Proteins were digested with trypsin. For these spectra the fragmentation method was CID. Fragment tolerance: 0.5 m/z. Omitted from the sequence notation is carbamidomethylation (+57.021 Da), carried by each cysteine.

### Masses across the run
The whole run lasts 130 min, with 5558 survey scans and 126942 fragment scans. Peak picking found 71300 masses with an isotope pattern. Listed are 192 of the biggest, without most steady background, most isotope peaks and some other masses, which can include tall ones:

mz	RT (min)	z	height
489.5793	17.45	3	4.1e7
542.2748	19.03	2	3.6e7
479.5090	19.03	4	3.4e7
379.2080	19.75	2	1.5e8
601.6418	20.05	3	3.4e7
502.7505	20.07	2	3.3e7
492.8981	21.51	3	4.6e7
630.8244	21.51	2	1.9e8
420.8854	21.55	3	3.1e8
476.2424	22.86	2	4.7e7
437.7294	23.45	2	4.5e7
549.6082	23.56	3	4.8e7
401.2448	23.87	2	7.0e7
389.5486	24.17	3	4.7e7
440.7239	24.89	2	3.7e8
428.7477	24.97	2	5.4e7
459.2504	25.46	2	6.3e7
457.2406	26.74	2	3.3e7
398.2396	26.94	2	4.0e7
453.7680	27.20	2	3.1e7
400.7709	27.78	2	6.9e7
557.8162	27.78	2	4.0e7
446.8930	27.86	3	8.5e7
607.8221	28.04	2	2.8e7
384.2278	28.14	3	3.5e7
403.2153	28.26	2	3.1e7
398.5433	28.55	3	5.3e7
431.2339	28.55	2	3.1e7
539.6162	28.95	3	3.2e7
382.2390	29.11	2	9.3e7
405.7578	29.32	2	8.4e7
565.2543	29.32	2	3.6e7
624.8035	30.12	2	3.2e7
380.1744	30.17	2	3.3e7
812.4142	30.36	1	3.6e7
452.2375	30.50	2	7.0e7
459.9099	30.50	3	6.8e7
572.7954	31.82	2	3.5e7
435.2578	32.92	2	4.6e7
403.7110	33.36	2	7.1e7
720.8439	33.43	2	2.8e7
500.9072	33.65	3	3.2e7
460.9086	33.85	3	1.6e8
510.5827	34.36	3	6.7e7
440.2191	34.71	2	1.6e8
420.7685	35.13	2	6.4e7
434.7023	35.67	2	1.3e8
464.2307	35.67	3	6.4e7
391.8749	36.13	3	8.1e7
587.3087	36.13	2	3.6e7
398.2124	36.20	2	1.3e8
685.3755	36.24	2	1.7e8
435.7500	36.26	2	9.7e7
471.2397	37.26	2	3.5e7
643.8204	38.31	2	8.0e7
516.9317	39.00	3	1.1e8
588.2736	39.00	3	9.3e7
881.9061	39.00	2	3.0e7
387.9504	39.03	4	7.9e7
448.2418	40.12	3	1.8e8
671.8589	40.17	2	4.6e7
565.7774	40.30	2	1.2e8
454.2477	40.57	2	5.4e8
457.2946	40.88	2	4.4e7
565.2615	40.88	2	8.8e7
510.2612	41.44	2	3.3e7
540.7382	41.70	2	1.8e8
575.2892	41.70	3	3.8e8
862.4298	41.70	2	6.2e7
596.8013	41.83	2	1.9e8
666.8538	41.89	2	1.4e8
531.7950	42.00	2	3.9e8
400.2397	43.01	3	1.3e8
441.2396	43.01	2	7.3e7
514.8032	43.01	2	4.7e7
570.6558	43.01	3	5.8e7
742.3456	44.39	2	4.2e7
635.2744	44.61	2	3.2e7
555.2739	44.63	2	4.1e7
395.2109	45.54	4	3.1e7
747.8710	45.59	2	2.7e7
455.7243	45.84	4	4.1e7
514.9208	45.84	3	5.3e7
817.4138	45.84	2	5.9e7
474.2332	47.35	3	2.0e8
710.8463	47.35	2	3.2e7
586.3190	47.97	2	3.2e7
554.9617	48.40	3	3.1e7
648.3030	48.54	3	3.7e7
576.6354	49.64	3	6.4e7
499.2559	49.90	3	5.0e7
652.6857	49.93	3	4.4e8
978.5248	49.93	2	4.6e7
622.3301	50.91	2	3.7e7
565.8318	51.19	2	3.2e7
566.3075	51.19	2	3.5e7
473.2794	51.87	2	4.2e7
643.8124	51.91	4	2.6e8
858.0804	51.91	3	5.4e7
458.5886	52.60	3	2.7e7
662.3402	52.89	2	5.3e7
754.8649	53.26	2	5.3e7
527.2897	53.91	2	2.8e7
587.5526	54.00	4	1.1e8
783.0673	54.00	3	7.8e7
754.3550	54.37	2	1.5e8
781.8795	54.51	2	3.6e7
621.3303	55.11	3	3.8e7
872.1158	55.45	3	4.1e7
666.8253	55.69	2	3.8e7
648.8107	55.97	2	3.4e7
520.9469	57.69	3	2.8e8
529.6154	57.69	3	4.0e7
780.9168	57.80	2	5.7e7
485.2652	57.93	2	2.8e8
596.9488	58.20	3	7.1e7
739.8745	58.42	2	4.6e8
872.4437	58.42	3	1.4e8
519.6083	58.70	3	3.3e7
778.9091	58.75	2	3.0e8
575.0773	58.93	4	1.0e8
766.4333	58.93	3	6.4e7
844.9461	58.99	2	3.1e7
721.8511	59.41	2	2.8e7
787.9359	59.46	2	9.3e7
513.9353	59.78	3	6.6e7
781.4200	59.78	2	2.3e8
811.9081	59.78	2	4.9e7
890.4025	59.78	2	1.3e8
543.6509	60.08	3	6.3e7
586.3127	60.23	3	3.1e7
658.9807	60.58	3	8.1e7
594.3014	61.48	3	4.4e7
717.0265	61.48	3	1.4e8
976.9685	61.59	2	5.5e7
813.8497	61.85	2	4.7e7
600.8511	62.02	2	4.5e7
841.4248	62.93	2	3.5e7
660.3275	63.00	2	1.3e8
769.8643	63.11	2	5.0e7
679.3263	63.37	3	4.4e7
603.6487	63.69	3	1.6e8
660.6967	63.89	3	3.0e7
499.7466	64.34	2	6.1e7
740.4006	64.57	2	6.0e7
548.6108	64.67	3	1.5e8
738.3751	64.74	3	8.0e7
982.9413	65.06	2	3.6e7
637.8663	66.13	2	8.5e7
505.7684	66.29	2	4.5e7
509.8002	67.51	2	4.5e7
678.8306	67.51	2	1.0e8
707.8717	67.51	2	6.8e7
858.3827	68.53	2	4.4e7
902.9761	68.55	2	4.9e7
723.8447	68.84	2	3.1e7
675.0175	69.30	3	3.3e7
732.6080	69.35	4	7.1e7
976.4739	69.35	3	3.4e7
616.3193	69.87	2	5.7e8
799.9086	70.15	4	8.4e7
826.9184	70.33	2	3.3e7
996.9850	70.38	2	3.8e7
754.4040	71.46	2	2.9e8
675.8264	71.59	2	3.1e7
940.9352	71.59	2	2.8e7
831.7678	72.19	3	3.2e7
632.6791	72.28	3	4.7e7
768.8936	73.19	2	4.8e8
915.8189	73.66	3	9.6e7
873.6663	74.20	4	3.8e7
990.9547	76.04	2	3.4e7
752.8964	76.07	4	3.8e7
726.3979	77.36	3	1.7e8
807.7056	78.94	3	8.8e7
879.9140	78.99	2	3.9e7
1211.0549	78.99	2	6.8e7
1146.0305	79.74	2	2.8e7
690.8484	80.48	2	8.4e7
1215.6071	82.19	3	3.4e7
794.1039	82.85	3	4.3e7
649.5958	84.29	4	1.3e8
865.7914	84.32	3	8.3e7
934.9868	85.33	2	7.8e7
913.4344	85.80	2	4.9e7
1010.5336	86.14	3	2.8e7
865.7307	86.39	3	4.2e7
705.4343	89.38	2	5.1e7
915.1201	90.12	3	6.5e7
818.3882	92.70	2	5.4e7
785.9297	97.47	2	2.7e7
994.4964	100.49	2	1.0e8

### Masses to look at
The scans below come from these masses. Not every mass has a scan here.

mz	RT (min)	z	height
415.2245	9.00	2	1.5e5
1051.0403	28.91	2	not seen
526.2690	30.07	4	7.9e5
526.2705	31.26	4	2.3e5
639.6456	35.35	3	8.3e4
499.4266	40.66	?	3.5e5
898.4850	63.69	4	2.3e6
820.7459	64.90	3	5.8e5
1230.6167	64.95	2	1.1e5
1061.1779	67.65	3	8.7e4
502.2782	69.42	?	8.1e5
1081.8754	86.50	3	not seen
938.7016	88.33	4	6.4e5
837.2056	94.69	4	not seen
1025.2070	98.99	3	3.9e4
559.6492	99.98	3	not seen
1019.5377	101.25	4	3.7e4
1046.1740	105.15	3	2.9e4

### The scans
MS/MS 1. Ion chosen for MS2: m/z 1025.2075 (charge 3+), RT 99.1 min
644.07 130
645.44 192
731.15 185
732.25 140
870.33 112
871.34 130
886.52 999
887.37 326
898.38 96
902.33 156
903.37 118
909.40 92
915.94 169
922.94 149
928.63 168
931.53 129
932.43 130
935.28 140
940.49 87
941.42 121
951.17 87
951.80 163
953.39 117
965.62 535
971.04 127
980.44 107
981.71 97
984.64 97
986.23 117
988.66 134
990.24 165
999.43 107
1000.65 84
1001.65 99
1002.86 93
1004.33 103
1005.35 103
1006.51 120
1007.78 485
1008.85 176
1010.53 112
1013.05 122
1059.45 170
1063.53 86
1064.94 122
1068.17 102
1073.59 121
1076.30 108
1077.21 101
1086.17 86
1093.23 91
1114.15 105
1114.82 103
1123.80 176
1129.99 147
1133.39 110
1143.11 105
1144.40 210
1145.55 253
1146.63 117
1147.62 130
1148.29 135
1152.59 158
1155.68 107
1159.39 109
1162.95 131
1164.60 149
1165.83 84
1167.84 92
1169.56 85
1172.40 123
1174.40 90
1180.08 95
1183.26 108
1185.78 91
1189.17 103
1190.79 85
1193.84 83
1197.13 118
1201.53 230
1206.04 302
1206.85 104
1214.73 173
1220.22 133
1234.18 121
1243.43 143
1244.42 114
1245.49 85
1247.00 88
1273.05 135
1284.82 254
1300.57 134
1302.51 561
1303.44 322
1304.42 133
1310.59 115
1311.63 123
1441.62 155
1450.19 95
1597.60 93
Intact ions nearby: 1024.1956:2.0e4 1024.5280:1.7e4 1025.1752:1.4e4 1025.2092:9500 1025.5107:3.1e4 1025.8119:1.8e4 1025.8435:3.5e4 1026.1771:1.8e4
Annotation:
| m/z | ion |
|---|---|
| 915.94 | y18++ |
| 965.62 | y19++ +V |
| 886.52 | y27+++ |
| 1073.59 | b10 |
| 1144.40 | y23++ or b11 |
| 1300.57 | b13 or y26++ |
Candidate sequences:
  WTEGLISASKAVGWGATIMVDAADLVVQGK, 65%
  PAGRPQQPARLALGERSWQEGRPVCTR, 5%
More than one sequence is compatible with the scan.

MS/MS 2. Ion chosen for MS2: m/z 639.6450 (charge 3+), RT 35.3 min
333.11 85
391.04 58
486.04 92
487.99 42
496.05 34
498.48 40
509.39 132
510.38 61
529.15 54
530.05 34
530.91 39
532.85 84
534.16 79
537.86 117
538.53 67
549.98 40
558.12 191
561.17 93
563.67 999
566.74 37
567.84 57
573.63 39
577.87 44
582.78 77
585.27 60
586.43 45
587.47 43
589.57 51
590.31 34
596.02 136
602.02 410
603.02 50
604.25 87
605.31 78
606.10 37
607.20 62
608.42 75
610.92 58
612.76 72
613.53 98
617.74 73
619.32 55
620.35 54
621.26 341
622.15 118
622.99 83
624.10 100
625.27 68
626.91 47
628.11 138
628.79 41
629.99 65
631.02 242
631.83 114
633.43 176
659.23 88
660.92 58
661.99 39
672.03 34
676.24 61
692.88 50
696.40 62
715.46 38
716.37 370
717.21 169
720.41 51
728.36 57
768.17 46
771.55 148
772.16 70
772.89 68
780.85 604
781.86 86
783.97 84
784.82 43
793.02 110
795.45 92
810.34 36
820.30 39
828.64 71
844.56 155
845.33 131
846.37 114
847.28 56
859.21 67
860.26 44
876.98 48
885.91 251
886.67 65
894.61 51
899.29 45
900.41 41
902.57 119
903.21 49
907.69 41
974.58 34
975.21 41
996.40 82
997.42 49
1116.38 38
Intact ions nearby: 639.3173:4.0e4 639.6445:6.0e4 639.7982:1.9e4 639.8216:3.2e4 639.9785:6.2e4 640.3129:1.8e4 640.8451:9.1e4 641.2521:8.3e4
Annotation:
| m/z | ion |
|---|---|
| 333.11 | y3 +ADK |
| 509.39 | y9++ |
| 659.23 | y12++ +AID |
| 716.37 | y13++ +N[Deamidated] |
| 780.85 | y14++ +E |
| 563.67 | y15+++ +K |
| 902.57 | y16++ +D |
| 602.02 | y16+++ |
| 793.02 | b14++ |
| 885.91 | b16++ +AD |
| 783.97 | b14-H2O++ |
| 486.04 | b13+++ or b4 |
Candidate sequences:
  LDKEN[Deamidated]AIDRAEQAEADK, 70%
  LDKENAIDRAEQ[Deamidated]AEADK, 10%
  LDKENALDRAEQ[Deamidated]AEADK, 10%

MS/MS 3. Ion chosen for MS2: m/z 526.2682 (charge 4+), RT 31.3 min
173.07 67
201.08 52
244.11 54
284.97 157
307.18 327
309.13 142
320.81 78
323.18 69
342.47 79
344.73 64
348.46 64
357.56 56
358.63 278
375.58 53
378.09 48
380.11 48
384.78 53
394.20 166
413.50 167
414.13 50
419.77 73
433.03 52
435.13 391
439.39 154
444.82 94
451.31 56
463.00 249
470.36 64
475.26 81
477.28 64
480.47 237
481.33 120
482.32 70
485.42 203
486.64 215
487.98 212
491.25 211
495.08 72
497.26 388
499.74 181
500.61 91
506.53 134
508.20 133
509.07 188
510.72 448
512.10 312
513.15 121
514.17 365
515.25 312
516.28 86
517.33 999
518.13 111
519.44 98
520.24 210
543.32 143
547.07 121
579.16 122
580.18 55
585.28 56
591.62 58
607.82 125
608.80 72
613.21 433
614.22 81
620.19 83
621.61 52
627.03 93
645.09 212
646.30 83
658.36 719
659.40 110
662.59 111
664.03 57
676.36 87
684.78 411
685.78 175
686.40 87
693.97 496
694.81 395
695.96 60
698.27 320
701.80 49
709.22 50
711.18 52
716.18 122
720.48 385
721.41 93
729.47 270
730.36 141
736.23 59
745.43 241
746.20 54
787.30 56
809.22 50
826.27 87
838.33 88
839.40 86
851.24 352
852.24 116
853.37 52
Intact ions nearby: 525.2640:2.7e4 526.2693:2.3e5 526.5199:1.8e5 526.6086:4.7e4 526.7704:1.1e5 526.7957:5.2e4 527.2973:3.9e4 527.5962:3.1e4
Annotation:
| m/z | ion |
|---|---|
| 613.21 | y5 |
| 307.18 | y5++ |
| 543.32 | y9++ |
| 607.82 | y10++ +E |
| 658.36 | y11++ +T |
| 693.97 | y12++ +A |
| 729.47 | y13++ +A |
| 514.17 | b4 |
| 645.09 | b5 +M |
| 716.18 | b6 +A |
| 358.63 | b6++ |
| 787.30 | b7 +A |
| 394.20 | b7++ |
| 444.82 | b8++ +T |
| 509.07 | b9++ +E |
| 745.43 | b13++ |
| 698.27 | b6-H2O |
| 614.22 | y5 M+1 |
Candidate sequences:
  IRDQ[Deamidated]MAATEQDKTPLQQK, 65%
  IR[Deamidated]DQMAATEQDKTPLQQK, 20%
These differ only in where the modification sits.

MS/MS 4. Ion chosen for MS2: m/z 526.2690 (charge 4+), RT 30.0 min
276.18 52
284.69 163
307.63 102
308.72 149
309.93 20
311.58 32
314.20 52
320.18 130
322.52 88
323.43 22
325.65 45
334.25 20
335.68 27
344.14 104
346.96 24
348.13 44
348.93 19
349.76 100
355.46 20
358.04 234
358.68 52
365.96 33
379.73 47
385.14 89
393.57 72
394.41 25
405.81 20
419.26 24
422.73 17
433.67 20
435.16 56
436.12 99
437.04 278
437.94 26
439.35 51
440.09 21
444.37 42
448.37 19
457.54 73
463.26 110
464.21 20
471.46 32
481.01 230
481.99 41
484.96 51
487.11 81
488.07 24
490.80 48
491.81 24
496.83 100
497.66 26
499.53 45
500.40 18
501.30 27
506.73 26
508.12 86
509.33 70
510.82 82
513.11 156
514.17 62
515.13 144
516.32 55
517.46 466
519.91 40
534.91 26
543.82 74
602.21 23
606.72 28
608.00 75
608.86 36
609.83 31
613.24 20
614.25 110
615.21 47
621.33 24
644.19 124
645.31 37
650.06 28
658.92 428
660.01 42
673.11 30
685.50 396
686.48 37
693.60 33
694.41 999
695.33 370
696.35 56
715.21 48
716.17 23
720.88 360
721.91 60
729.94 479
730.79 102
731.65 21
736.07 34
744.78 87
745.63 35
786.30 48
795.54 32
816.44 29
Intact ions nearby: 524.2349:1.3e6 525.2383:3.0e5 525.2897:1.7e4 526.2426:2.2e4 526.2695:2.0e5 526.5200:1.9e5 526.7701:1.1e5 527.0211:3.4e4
Annotation:
| m/z | ion |
|---|---|
| 614.25 | y5 |
| 307.63 | y5++ |
| 658.92 | y11++ |
| 729.94 | y13++ +AA |
| 487.11 | y13+++ |
| 385.14 | b3 +IRD |
| 513.11 | b4 +Q |
| 644.19 | b5 +M |
| 322.52 | b5++ |
| 786.30 | b7 +AA |
| 744.78 | b13++ |
| 358.04 | b6++ or y6++ |
| 463.26 | y12+++ or b12+++ |
| 685.50 | b12-H2O++ or y12-H2O++ |
| 694.41 | y12++ or b12++ |
| 514.17 | b4 M+1 |
| 615.21 | y5 M+1 |
| 645.31 | b5 M+1 |
Candidate sequences:
  IRDQMAATEQDKTPLQQ[Deamidated]K, 80%
  IRDQMAATEQDKTPLQ[Deamidated]QK, 10%
These differ only in where the modification sits.

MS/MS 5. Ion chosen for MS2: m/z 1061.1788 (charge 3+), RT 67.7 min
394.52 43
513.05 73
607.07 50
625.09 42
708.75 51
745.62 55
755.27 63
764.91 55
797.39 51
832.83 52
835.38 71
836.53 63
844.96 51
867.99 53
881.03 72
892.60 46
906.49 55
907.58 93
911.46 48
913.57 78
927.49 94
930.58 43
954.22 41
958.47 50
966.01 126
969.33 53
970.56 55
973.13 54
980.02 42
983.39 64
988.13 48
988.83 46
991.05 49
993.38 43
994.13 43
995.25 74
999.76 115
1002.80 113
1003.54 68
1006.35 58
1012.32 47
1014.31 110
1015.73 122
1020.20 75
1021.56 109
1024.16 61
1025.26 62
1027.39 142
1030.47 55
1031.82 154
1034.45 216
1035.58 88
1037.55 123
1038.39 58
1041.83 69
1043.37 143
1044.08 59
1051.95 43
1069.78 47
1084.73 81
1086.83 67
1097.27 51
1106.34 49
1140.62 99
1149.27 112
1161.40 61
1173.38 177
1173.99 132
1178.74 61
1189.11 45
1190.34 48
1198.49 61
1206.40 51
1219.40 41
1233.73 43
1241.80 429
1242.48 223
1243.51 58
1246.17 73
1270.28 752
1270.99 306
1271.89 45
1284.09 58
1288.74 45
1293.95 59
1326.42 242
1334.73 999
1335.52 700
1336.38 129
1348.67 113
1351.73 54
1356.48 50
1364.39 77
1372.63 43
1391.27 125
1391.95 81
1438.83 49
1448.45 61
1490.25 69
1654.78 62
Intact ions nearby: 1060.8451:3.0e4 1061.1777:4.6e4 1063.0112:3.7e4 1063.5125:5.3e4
Annotation:
| m/z | ion |
|---|---|
| 970.56 | y18++ |
| 1027.39 | y19++ +I |
| 1241.80 | y23++ |
| 1270.28 | y24++ +G |
| 1334.73 | y25++ +E |
| 1391.27 | y26++ +I |
| 966.01 | y27+++ +N |
| 1014.31 | b10 |
| 1140.62 | y21-H2O++ |
Candidate sequences:
  GDINIEGPSMNIEGPELNVECPEGSLKGPK via the M+1 peak, 25%
  GDIN[Deamidated]IEGPSMNIEGPELNVECPEGSLKGPK, 20%

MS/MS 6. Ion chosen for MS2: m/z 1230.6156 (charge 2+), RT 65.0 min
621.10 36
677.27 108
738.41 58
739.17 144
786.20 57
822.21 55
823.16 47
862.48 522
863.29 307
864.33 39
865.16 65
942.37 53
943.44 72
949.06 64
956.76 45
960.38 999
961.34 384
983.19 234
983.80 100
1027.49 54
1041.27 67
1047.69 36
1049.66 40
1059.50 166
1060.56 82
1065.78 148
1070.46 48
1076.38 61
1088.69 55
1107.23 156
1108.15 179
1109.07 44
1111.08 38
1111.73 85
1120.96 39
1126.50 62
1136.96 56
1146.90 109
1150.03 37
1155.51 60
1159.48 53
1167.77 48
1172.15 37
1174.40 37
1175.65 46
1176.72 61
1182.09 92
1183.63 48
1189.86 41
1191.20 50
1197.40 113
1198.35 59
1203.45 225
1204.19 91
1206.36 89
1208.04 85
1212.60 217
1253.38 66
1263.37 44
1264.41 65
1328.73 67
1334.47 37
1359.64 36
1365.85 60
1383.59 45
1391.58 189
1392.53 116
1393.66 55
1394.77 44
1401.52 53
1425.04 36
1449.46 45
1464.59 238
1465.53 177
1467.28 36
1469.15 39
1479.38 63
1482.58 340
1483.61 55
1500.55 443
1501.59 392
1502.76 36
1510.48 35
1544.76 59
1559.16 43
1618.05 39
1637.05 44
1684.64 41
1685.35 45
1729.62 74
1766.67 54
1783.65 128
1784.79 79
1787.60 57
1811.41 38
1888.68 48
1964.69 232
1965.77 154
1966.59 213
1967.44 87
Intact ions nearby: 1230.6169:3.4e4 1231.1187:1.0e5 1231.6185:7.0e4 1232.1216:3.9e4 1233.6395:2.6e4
Annotation:
| m/z | ion |
|---|---|
| 677.27 | y6 |
| 960.38 | y9 +PSV |
| 1059.50 | y10 +V |
| 1206.36 | y11 +F |
| 1334.47 | y13 +AG |
| 1391.58 | y14 +G |
| 1126.50 | b12 |
| 1197.40 | b13 +A |
| 1401.52 | b15 +GF |
| 1500.55 | b16 +V |
| 1684.64 | b18 +PS |
| 1783.65 | b19 +V |
| 942.37 | y9-H2O |
| 1383.59 | b15-H2O |
| 1482.58 | b16-H2O |
| 961.34 | y9 M+1 |
| 1060.56 | y10 M+1 |
| 1198.35 | b13 M+1 |
| 1392.53 | y14 M+1 |
| 1501.59 | b16 M+1 |
| 1784.79 | b19 M+1 |
Candidate sequences:
  VADLSSTGPIQGAGFVPSVGTEENK, 90%

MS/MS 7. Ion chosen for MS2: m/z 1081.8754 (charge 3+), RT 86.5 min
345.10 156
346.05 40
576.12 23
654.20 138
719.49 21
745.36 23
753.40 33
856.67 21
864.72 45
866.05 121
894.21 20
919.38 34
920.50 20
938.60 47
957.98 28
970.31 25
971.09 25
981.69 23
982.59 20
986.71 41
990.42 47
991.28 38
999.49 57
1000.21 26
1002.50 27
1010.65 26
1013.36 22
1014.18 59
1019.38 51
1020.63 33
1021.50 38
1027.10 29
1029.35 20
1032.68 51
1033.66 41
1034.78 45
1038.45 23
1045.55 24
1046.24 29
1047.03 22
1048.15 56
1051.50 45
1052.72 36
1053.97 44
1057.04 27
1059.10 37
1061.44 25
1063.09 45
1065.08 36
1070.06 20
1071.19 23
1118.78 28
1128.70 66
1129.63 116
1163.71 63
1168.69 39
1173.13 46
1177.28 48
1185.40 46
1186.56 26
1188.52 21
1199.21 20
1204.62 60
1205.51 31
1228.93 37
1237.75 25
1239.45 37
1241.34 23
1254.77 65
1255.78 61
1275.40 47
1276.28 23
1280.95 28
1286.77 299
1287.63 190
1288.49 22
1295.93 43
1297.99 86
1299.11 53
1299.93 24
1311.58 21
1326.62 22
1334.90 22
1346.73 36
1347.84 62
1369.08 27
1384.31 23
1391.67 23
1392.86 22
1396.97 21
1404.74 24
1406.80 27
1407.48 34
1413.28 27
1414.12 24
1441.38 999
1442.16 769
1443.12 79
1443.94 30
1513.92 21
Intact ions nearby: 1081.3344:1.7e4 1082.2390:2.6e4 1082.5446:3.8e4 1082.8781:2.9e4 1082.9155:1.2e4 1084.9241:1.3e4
Annotation:
| m/z | ion |
|---|---|
| 990.42 | y10 |
| 1204.62 | y12 +TL |
| 970.31 | b10 |
| 1205.51 | y12 M+1 |
Candidate sequences:
  HLSNVSSTGSIDMVDSPQLATLADEVSASLAK, 70%

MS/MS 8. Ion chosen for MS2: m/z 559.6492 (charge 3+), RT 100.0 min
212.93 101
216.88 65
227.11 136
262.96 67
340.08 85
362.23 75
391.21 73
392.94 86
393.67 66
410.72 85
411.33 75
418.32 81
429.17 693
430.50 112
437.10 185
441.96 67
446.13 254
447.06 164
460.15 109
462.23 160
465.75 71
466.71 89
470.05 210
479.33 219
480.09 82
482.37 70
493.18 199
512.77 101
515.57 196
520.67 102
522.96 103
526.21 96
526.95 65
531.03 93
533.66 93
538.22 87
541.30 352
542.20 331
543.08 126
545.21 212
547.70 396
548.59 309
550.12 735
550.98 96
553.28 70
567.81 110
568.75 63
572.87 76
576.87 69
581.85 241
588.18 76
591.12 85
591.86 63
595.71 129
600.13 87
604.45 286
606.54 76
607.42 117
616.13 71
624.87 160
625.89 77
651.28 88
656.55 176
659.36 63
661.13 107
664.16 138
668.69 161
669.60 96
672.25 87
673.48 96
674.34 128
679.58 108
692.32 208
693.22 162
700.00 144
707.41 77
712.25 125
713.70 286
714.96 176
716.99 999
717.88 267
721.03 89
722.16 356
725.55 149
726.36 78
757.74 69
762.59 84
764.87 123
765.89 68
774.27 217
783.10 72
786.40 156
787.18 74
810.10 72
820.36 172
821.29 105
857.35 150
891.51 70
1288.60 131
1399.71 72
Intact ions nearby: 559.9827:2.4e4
Annotation:
| m/z | ion |
|---|---|
| 391.21 | y3 +LMK |
| 462.23 | y4 +A |
| 692.32 | y6 +TE |
| 820.36 | y7 +Q |
| 410.72 | y7++ |
| 891.51 | y8 +A |
| 446.13 | y8++ |
| 227.11 | b2 +IL |
| 340.08 | b3 +L |
| 411.33 | b4 +A |
| 526.21 | b5 +N[Deamidated] |
| 673.48 | b6 +F |
| 786.40 | b7 +L |
| 393.67 | b7++ |
| 857.35 | b8 +A |
| 429.17 | b8++ |
| 1399.71 | b13 |
| 674.34 | y6-H2O |
| 716.99 | y13-H2O++ |
| 821.29 | y7 M+1 |
Candidate sequences:
  ILLAN[Deamidated]FLAQTEALMK, 95%

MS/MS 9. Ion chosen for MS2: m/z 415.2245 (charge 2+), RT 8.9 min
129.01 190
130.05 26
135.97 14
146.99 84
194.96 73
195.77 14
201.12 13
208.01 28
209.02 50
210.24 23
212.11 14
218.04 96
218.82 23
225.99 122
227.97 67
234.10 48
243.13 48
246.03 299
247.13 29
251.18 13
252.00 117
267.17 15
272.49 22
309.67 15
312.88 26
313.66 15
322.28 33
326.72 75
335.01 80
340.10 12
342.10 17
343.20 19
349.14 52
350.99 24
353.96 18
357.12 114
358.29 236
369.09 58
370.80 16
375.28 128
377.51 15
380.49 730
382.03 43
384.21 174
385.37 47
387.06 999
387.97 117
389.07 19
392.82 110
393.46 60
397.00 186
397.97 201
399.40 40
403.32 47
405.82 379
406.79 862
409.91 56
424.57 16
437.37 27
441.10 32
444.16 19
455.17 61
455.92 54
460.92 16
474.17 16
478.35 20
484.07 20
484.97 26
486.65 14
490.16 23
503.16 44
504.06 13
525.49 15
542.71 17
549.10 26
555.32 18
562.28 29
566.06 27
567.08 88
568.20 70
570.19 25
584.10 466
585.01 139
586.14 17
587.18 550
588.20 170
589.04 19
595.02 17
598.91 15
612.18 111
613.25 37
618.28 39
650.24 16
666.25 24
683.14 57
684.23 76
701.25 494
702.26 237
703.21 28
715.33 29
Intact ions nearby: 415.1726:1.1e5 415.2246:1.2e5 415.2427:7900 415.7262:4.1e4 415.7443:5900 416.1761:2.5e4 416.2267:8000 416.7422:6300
Annotation:
| m/z | ion |
|---|---|
| 146.99 | y1 +K |
| 246.03 | y2 +V |
| 490.16 | y4 +DE |
| 587.18 | y5 +P |
| 701.25 | y6 +N |
| 243.13 | b2 +KN |
| 455.17 | b4 +PD |
| 584.10 | b5 +E |
| 129.01 | y1-H2O |
| 357.12 | y3-H2O |
| 570.19 | y5-NH3 |
| 684.23 | y6-NH3 |
| 225.99 | b2-NH3 |
| 566.06 | b5-H2O |
| 567.08 | b5-NH3 |
| 666.25 | b6-NH3 |
| 405.82 | prec-H2O++ |
| 585.01 | b5 M+1 |
| 588.20 | y5 M+1 |
| 702.26 | y6 M+1 |
Candidate sequences:
  KNPDEVK, 99%

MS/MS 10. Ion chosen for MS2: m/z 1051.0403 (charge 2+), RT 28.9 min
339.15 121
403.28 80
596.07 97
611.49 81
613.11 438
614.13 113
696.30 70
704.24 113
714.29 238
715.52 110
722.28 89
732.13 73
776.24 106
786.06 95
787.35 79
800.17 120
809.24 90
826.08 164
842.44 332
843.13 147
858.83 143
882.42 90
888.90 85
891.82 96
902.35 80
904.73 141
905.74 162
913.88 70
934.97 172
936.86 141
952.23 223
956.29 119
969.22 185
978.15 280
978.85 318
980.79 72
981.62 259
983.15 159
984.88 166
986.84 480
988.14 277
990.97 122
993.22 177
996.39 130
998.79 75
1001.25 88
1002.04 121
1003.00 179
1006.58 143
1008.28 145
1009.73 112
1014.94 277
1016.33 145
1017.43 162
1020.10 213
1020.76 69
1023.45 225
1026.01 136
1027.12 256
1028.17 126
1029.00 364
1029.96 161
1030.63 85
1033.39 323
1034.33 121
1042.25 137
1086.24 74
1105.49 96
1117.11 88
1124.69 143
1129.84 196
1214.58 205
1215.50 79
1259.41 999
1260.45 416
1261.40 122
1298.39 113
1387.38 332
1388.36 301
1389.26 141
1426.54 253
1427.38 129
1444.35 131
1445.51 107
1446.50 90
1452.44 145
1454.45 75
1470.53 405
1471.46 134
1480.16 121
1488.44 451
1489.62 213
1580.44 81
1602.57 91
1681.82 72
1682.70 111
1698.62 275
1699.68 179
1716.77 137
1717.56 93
Annotation:
| m/z | ion |
|---|---|
| 403.28 | y3 +QQK |
| 613.11 | y5 +PL |
| 714.29 | y6 +T |
| 842.44 | y7 +K |
| 1214.58 | y10 +EQD |
| 1716.77 | y15 |
| 858.83 | y15++ |
| 1016.33 | b9 |
| 1259.41 | b11 +QD |
| 1387.38 | b12 +K |
| 1488.44 | b13 +T |
| 1698.62 | b15 +PL |
| 913.88 | b16++ +Q |
| 696.30 | y6-H2O |
| 1470.53 | b13-H2O |
| 1681.82 | b15-NH3 |
| 614.13 | y5 M+1 |
| 1215.50 | y10 M+1 |
| 1260.45 | b11 M+1 |
| 1388.36 | b12 M+1 |
| 1489.62 | b13 M+1 |
| 1699.68 | b15 M+1 |
Candidate sequences:
  IRDQMAATEQDKTPLQQK, 99%

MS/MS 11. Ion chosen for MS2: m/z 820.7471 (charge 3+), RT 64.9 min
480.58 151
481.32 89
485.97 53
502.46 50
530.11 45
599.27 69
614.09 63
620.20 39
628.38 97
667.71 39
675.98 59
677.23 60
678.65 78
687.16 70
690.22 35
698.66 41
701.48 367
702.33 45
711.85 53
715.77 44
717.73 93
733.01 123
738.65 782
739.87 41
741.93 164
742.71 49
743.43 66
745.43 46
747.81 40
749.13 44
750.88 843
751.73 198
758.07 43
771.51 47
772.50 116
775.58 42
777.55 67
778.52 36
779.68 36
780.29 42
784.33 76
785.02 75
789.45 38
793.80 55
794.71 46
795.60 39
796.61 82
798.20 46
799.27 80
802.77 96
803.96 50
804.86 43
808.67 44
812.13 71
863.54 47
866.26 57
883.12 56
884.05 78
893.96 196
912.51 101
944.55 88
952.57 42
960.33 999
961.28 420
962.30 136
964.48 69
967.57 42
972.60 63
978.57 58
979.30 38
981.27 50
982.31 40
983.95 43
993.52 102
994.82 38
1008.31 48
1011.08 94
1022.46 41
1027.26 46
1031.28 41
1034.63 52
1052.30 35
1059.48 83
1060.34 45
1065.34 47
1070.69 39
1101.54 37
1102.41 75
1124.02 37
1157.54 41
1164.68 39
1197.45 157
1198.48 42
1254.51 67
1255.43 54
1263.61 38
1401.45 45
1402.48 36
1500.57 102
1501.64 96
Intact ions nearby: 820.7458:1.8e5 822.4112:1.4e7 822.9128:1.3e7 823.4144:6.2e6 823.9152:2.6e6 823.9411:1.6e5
The same neutral mass as scan 6, in a different charge state and at about the same time. Recurring here: that scan's b13, b15, b16, y6, y9 and y10.
Annotation:
| m/z | ion |
|---|---|
| 620.20 | y5 |
| 677.23 | y6 +G |
| 960.33 | y9 +PSV |
| 480.58 | y9++ |
| 1059.48 | y10 +V |
| 1263.61 | y12 +GF |
| 893.96 | y18++ |
| 944.55 | y19++ +T |
| 1197.45 | b13 |
| 1254.51 | b14 +G |
| 1401.45 | b15 +F |
| 701.48 | b15++ |
| 1500.57 | b16 +V |
| 750.88 | b16++ |
| 741.93 | b16-H2O++ |
| 961.28 | y9 M+1 |
| 1060.34 | y10 M+1 |
| 1198.48 | b13 M+1 |
| 1255.43 | b14 M+1 |
| 1402.48 | b15 M+1 |
| 1501.64 | b16 M+1 |
Candidate sequences:
  VADLSSTGPIQGAGFVPSVGTEENK, 99%

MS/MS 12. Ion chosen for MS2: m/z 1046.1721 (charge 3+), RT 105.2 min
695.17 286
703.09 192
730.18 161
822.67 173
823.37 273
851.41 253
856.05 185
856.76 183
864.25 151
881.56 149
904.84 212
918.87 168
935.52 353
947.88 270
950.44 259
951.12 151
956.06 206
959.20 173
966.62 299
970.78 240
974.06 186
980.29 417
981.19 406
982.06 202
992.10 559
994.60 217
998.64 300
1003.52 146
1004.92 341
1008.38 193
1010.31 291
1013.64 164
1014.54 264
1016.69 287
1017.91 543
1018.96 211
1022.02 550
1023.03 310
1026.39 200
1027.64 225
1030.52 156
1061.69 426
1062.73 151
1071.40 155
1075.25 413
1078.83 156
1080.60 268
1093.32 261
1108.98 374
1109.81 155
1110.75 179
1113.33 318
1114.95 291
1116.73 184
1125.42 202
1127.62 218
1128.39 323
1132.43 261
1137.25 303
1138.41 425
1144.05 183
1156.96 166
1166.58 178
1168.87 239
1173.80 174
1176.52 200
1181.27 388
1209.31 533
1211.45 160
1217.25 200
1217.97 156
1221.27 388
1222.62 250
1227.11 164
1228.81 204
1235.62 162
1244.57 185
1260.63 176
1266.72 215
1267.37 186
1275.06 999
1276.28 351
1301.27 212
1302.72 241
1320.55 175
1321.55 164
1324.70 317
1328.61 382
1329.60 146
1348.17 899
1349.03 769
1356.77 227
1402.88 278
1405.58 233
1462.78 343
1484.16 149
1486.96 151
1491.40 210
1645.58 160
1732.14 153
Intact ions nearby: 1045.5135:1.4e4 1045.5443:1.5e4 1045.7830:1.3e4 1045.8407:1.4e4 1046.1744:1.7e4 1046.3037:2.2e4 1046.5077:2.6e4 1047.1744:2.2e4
Annotation:
| m/z | ion |
|---|---|
| 851.41 | y8 |
| 980.29 | y9 +E |
| 994.60 | y17++ |
| 1080.60 | y19++ +N[Deamidated]G |
| 1108.98 | y20++ +G |
| 1166.58 | y21++ +D |
| 1217.25 | y22++ +T |
| 1275.06 | y23++ +D |
| 1348.17 | y24++ +F |
| 1022.02 | b18++ |
| 1078.83 | b19++ +I |
| 1221.27 | b22++ +EGV |
| 1328.61 | b24++ +SQ |
| 1222.62 | y11-H2O |
Candidate sequences:
  VIDIFDTDGN[Deamidated]GEVDFKEFIEGVSQFSVK via the M+1 peak, 90%

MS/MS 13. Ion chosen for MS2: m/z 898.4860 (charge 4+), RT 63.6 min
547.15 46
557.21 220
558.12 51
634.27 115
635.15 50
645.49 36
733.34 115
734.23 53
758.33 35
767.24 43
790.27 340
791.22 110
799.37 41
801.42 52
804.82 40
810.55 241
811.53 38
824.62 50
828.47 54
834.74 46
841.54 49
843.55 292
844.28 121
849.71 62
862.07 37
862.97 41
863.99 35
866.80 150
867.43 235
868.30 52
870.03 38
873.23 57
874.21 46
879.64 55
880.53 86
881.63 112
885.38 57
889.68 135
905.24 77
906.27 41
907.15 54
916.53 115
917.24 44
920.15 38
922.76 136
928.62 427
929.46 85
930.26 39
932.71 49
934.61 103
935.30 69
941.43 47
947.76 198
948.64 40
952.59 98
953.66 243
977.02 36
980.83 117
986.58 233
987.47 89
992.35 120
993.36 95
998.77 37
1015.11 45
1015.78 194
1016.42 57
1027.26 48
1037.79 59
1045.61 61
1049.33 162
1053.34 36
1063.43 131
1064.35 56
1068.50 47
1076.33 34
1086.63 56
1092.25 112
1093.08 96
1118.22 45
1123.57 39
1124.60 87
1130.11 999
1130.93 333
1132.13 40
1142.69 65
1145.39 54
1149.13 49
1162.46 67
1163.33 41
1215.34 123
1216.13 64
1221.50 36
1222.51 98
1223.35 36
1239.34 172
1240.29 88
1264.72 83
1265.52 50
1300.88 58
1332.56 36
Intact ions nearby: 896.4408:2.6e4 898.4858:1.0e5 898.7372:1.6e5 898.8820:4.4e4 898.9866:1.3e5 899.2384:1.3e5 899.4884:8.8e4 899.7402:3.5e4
Annotation:
| m/z | ion |
|---|---|
| 866.80 | y17++ |
| 928.62 | b9 |
| 1015.78 | b10 +S |
| 1222.51 | y23-H2O++ |
| 929.46 | b9 M+1 |
Candidate sequences:
  VSILIDGETSDIYVLQLSPQGPPPAPPNGLYLAR, 45%

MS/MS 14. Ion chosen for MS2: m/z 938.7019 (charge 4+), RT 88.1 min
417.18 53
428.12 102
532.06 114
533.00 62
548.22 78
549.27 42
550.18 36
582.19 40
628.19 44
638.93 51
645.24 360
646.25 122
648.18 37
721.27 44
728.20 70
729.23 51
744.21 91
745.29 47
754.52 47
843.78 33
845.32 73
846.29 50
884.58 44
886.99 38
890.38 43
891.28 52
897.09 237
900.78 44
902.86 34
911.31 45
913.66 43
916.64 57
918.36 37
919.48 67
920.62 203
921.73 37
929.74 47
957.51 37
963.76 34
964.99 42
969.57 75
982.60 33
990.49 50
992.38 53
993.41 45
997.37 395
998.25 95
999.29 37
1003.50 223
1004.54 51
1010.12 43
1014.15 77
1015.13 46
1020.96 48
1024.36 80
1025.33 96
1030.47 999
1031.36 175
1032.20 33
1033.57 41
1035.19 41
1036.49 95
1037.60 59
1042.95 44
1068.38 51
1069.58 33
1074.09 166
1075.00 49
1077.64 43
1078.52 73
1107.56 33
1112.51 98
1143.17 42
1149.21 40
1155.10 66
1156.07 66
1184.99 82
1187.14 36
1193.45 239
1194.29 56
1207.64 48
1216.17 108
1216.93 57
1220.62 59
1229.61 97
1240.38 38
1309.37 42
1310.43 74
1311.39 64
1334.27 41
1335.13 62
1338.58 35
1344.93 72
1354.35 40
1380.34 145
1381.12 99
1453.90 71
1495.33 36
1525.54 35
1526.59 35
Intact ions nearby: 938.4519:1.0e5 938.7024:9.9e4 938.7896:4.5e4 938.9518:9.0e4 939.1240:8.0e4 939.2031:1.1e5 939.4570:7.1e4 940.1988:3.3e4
Annotation:
| m/z | ion |
|---|---|
| 417.18 | y3 +QNR |
| 532.06 | y4 +D |
| 645.24 | y5 +I |
| 744.21 | y6 +V |
| 845.32 | y7 +T |
| 992.38 | y8 +F |
| 1216.17 | b22++ |
| 1380.34 | b25++ +KEA |
| 920.62 | b25+++ |
| 1074.09 | b29+++ |
| 911.31 | b10-H2O |
| 997.37 | b27-H2O+++ or b27-NH3+++ |
| 1025.33 | y17-NH3++ or y17-H2O++ |
| 646.25 | y5 M+1 |
| 745.29 | y6 M+1 |
| 846.29 | y7 M+1 |
Candidate sequences:
  RAGAEGSSNVFSMFDQTQIQEFKEAFTVIDQNR via the M+1 peak, 60%
  RAGAEGSSNVFSMFDQ[Deamidated]TQIQEFKEAFTVIDQNR, 10%
  RAGAEGSSNVFSMFDQTQIQEFKEAFTVIDQN[Deamidated]R, 5%

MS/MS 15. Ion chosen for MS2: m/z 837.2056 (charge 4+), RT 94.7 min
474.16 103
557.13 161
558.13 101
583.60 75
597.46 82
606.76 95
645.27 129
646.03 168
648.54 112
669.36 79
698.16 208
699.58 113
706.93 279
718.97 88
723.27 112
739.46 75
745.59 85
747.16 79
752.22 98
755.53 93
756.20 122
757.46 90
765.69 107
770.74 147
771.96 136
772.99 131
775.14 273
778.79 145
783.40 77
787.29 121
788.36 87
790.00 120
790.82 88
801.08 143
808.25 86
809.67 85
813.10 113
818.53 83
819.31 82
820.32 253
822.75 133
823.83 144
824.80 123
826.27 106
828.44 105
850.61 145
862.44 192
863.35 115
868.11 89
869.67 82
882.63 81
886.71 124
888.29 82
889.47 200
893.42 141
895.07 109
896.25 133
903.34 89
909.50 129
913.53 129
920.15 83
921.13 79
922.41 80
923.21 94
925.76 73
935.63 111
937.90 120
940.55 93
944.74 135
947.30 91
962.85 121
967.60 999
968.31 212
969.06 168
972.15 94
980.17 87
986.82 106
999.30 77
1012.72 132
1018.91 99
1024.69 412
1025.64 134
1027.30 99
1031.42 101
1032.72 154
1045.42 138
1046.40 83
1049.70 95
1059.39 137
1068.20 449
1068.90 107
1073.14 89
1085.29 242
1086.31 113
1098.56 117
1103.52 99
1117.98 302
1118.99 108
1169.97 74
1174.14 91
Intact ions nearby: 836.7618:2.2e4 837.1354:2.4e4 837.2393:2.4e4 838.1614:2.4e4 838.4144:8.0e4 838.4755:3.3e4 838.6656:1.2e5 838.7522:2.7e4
Annotation:
| m/z | ion |
|---|---|
| 869.67 | y15++ |
| 967.60 | y17++ +PV |
| 1024.69 | y18++ +N |
| 1068.20 | y19++ +S |
| 1117.98 | y20++ +V |
| 1174.14 | y21++ +I |
| 783.40 | y21+++ |
| 645.27 | b5 |
| 999.30 | b8 +KLL |
| 862.44 | b15++ |
| 648.54 | y6 or y11++ |
Candidate sequences:
  YSPHCKLLIVSNPVDILTYVAWKISGFPK, 99%

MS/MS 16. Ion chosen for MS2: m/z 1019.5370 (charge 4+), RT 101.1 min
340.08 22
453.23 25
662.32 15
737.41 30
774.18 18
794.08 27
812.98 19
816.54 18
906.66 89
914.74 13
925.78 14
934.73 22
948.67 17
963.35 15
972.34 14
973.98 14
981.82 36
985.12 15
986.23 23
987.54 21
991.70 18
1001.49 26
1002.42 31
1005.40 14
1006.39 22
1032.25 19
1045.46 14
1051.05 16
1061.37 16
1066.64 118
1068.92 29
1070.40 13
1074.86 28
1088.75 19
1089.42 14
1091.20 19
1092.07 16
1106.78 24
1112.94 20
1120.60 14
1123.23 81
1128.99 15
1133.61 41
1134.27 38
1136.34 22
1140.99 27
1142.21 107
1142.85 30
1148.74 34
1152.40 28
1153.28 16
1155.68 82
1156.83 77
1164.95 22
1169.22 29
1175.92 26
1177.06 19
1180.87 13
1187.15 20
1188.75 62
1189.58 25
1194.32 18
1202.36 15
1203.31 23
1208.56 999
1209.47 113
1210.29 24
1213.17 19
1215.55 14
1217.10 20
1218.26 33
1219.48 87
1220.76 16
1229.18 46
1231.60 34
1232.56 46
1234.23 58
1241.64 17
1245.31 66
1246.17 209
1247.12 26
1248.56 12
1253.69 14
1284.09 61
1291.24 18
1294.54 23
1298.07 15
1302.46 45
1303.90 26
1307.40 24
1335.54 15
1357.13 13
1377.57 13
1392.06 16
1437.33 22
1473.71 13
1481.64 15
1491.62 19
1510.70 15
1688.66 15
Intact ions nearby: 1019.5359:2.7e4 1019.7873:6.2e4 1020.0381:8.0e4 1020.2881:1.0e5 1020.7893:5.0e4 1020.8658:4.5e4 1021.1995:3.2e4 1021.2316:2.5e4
Annotation:
| m/z | ion |
|---|---|
| 1066.64 | y18++ |
| 1123.23 | y19++ +L |
| 1188.75 | y20++ +M |
| 1245.31 | y21++ +I |
| 1208.56 | y31+++ |
| 1246.17 | y32+++ +L |
| 340.08 | b3 +ILL |
| 453.23 | b4 +L |
| 1134.27 | b20-H2O++ |
Candidate sequences:
  ILLLPYVSSELNMIIMLPDEHVELSTVEKEVTYEK, 90%

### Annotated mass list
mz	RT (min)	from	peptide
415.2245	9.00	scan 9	KNPDEVK
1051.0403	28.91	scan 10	IRDQMAATEQDKTPLQQK
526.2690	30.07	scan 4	IRDQMAATEQDKTPLQQ[Deamidated]K (site uncertain)
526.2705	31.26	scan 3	IRDQ[Deamidated]MAATEQDKTPLQQK (site uncertain)
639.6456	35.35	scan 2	LDKEN[Deamidated]AIDRAEQAEADK (site uncertain)
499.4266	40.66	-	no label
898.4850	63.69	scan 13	VSILIDGETSDIYVLQLSPQGPPPAPPNGLYLAR (only a guess)
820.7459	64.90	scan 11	VADLSSTGPIQGAGFVPSVGTEENK
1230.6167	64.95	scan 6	VADLSSTGPIQGAGFVPSVGTEENK
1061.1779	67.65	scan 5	GDINIEGPSMNIEGPELNVECPEGSLKGPK via the M+1 peak (only a guess)
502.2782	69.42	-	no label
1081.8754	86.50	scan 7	HLSNVSSTGSIDMVDSPQLATLADEVSASLAK (uncertain)
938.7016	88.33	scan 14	RAGAEGSSNVFSMFDQTQIQEFKEAFTVIDQNR via the M+1 peak (uncertain)
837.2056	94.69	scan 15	YSPHCKLLIVSNPVDILTYVAWKISGFPK
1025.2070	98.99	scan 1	WTEGLISASKAVGWGATIMVDAADLVVQGK (uncertain)
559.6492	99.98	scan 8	ILLAN[Deamidated]FLAQTEALMK
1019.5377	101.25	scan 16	ILLLPYVSSELNMIIMLPDEHVELSTVEKEVTYEK
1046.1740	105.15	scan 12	VIDIFDTDGN[Deamidated]GEVDFKEFIEGVSQFSVK via the M+1 peak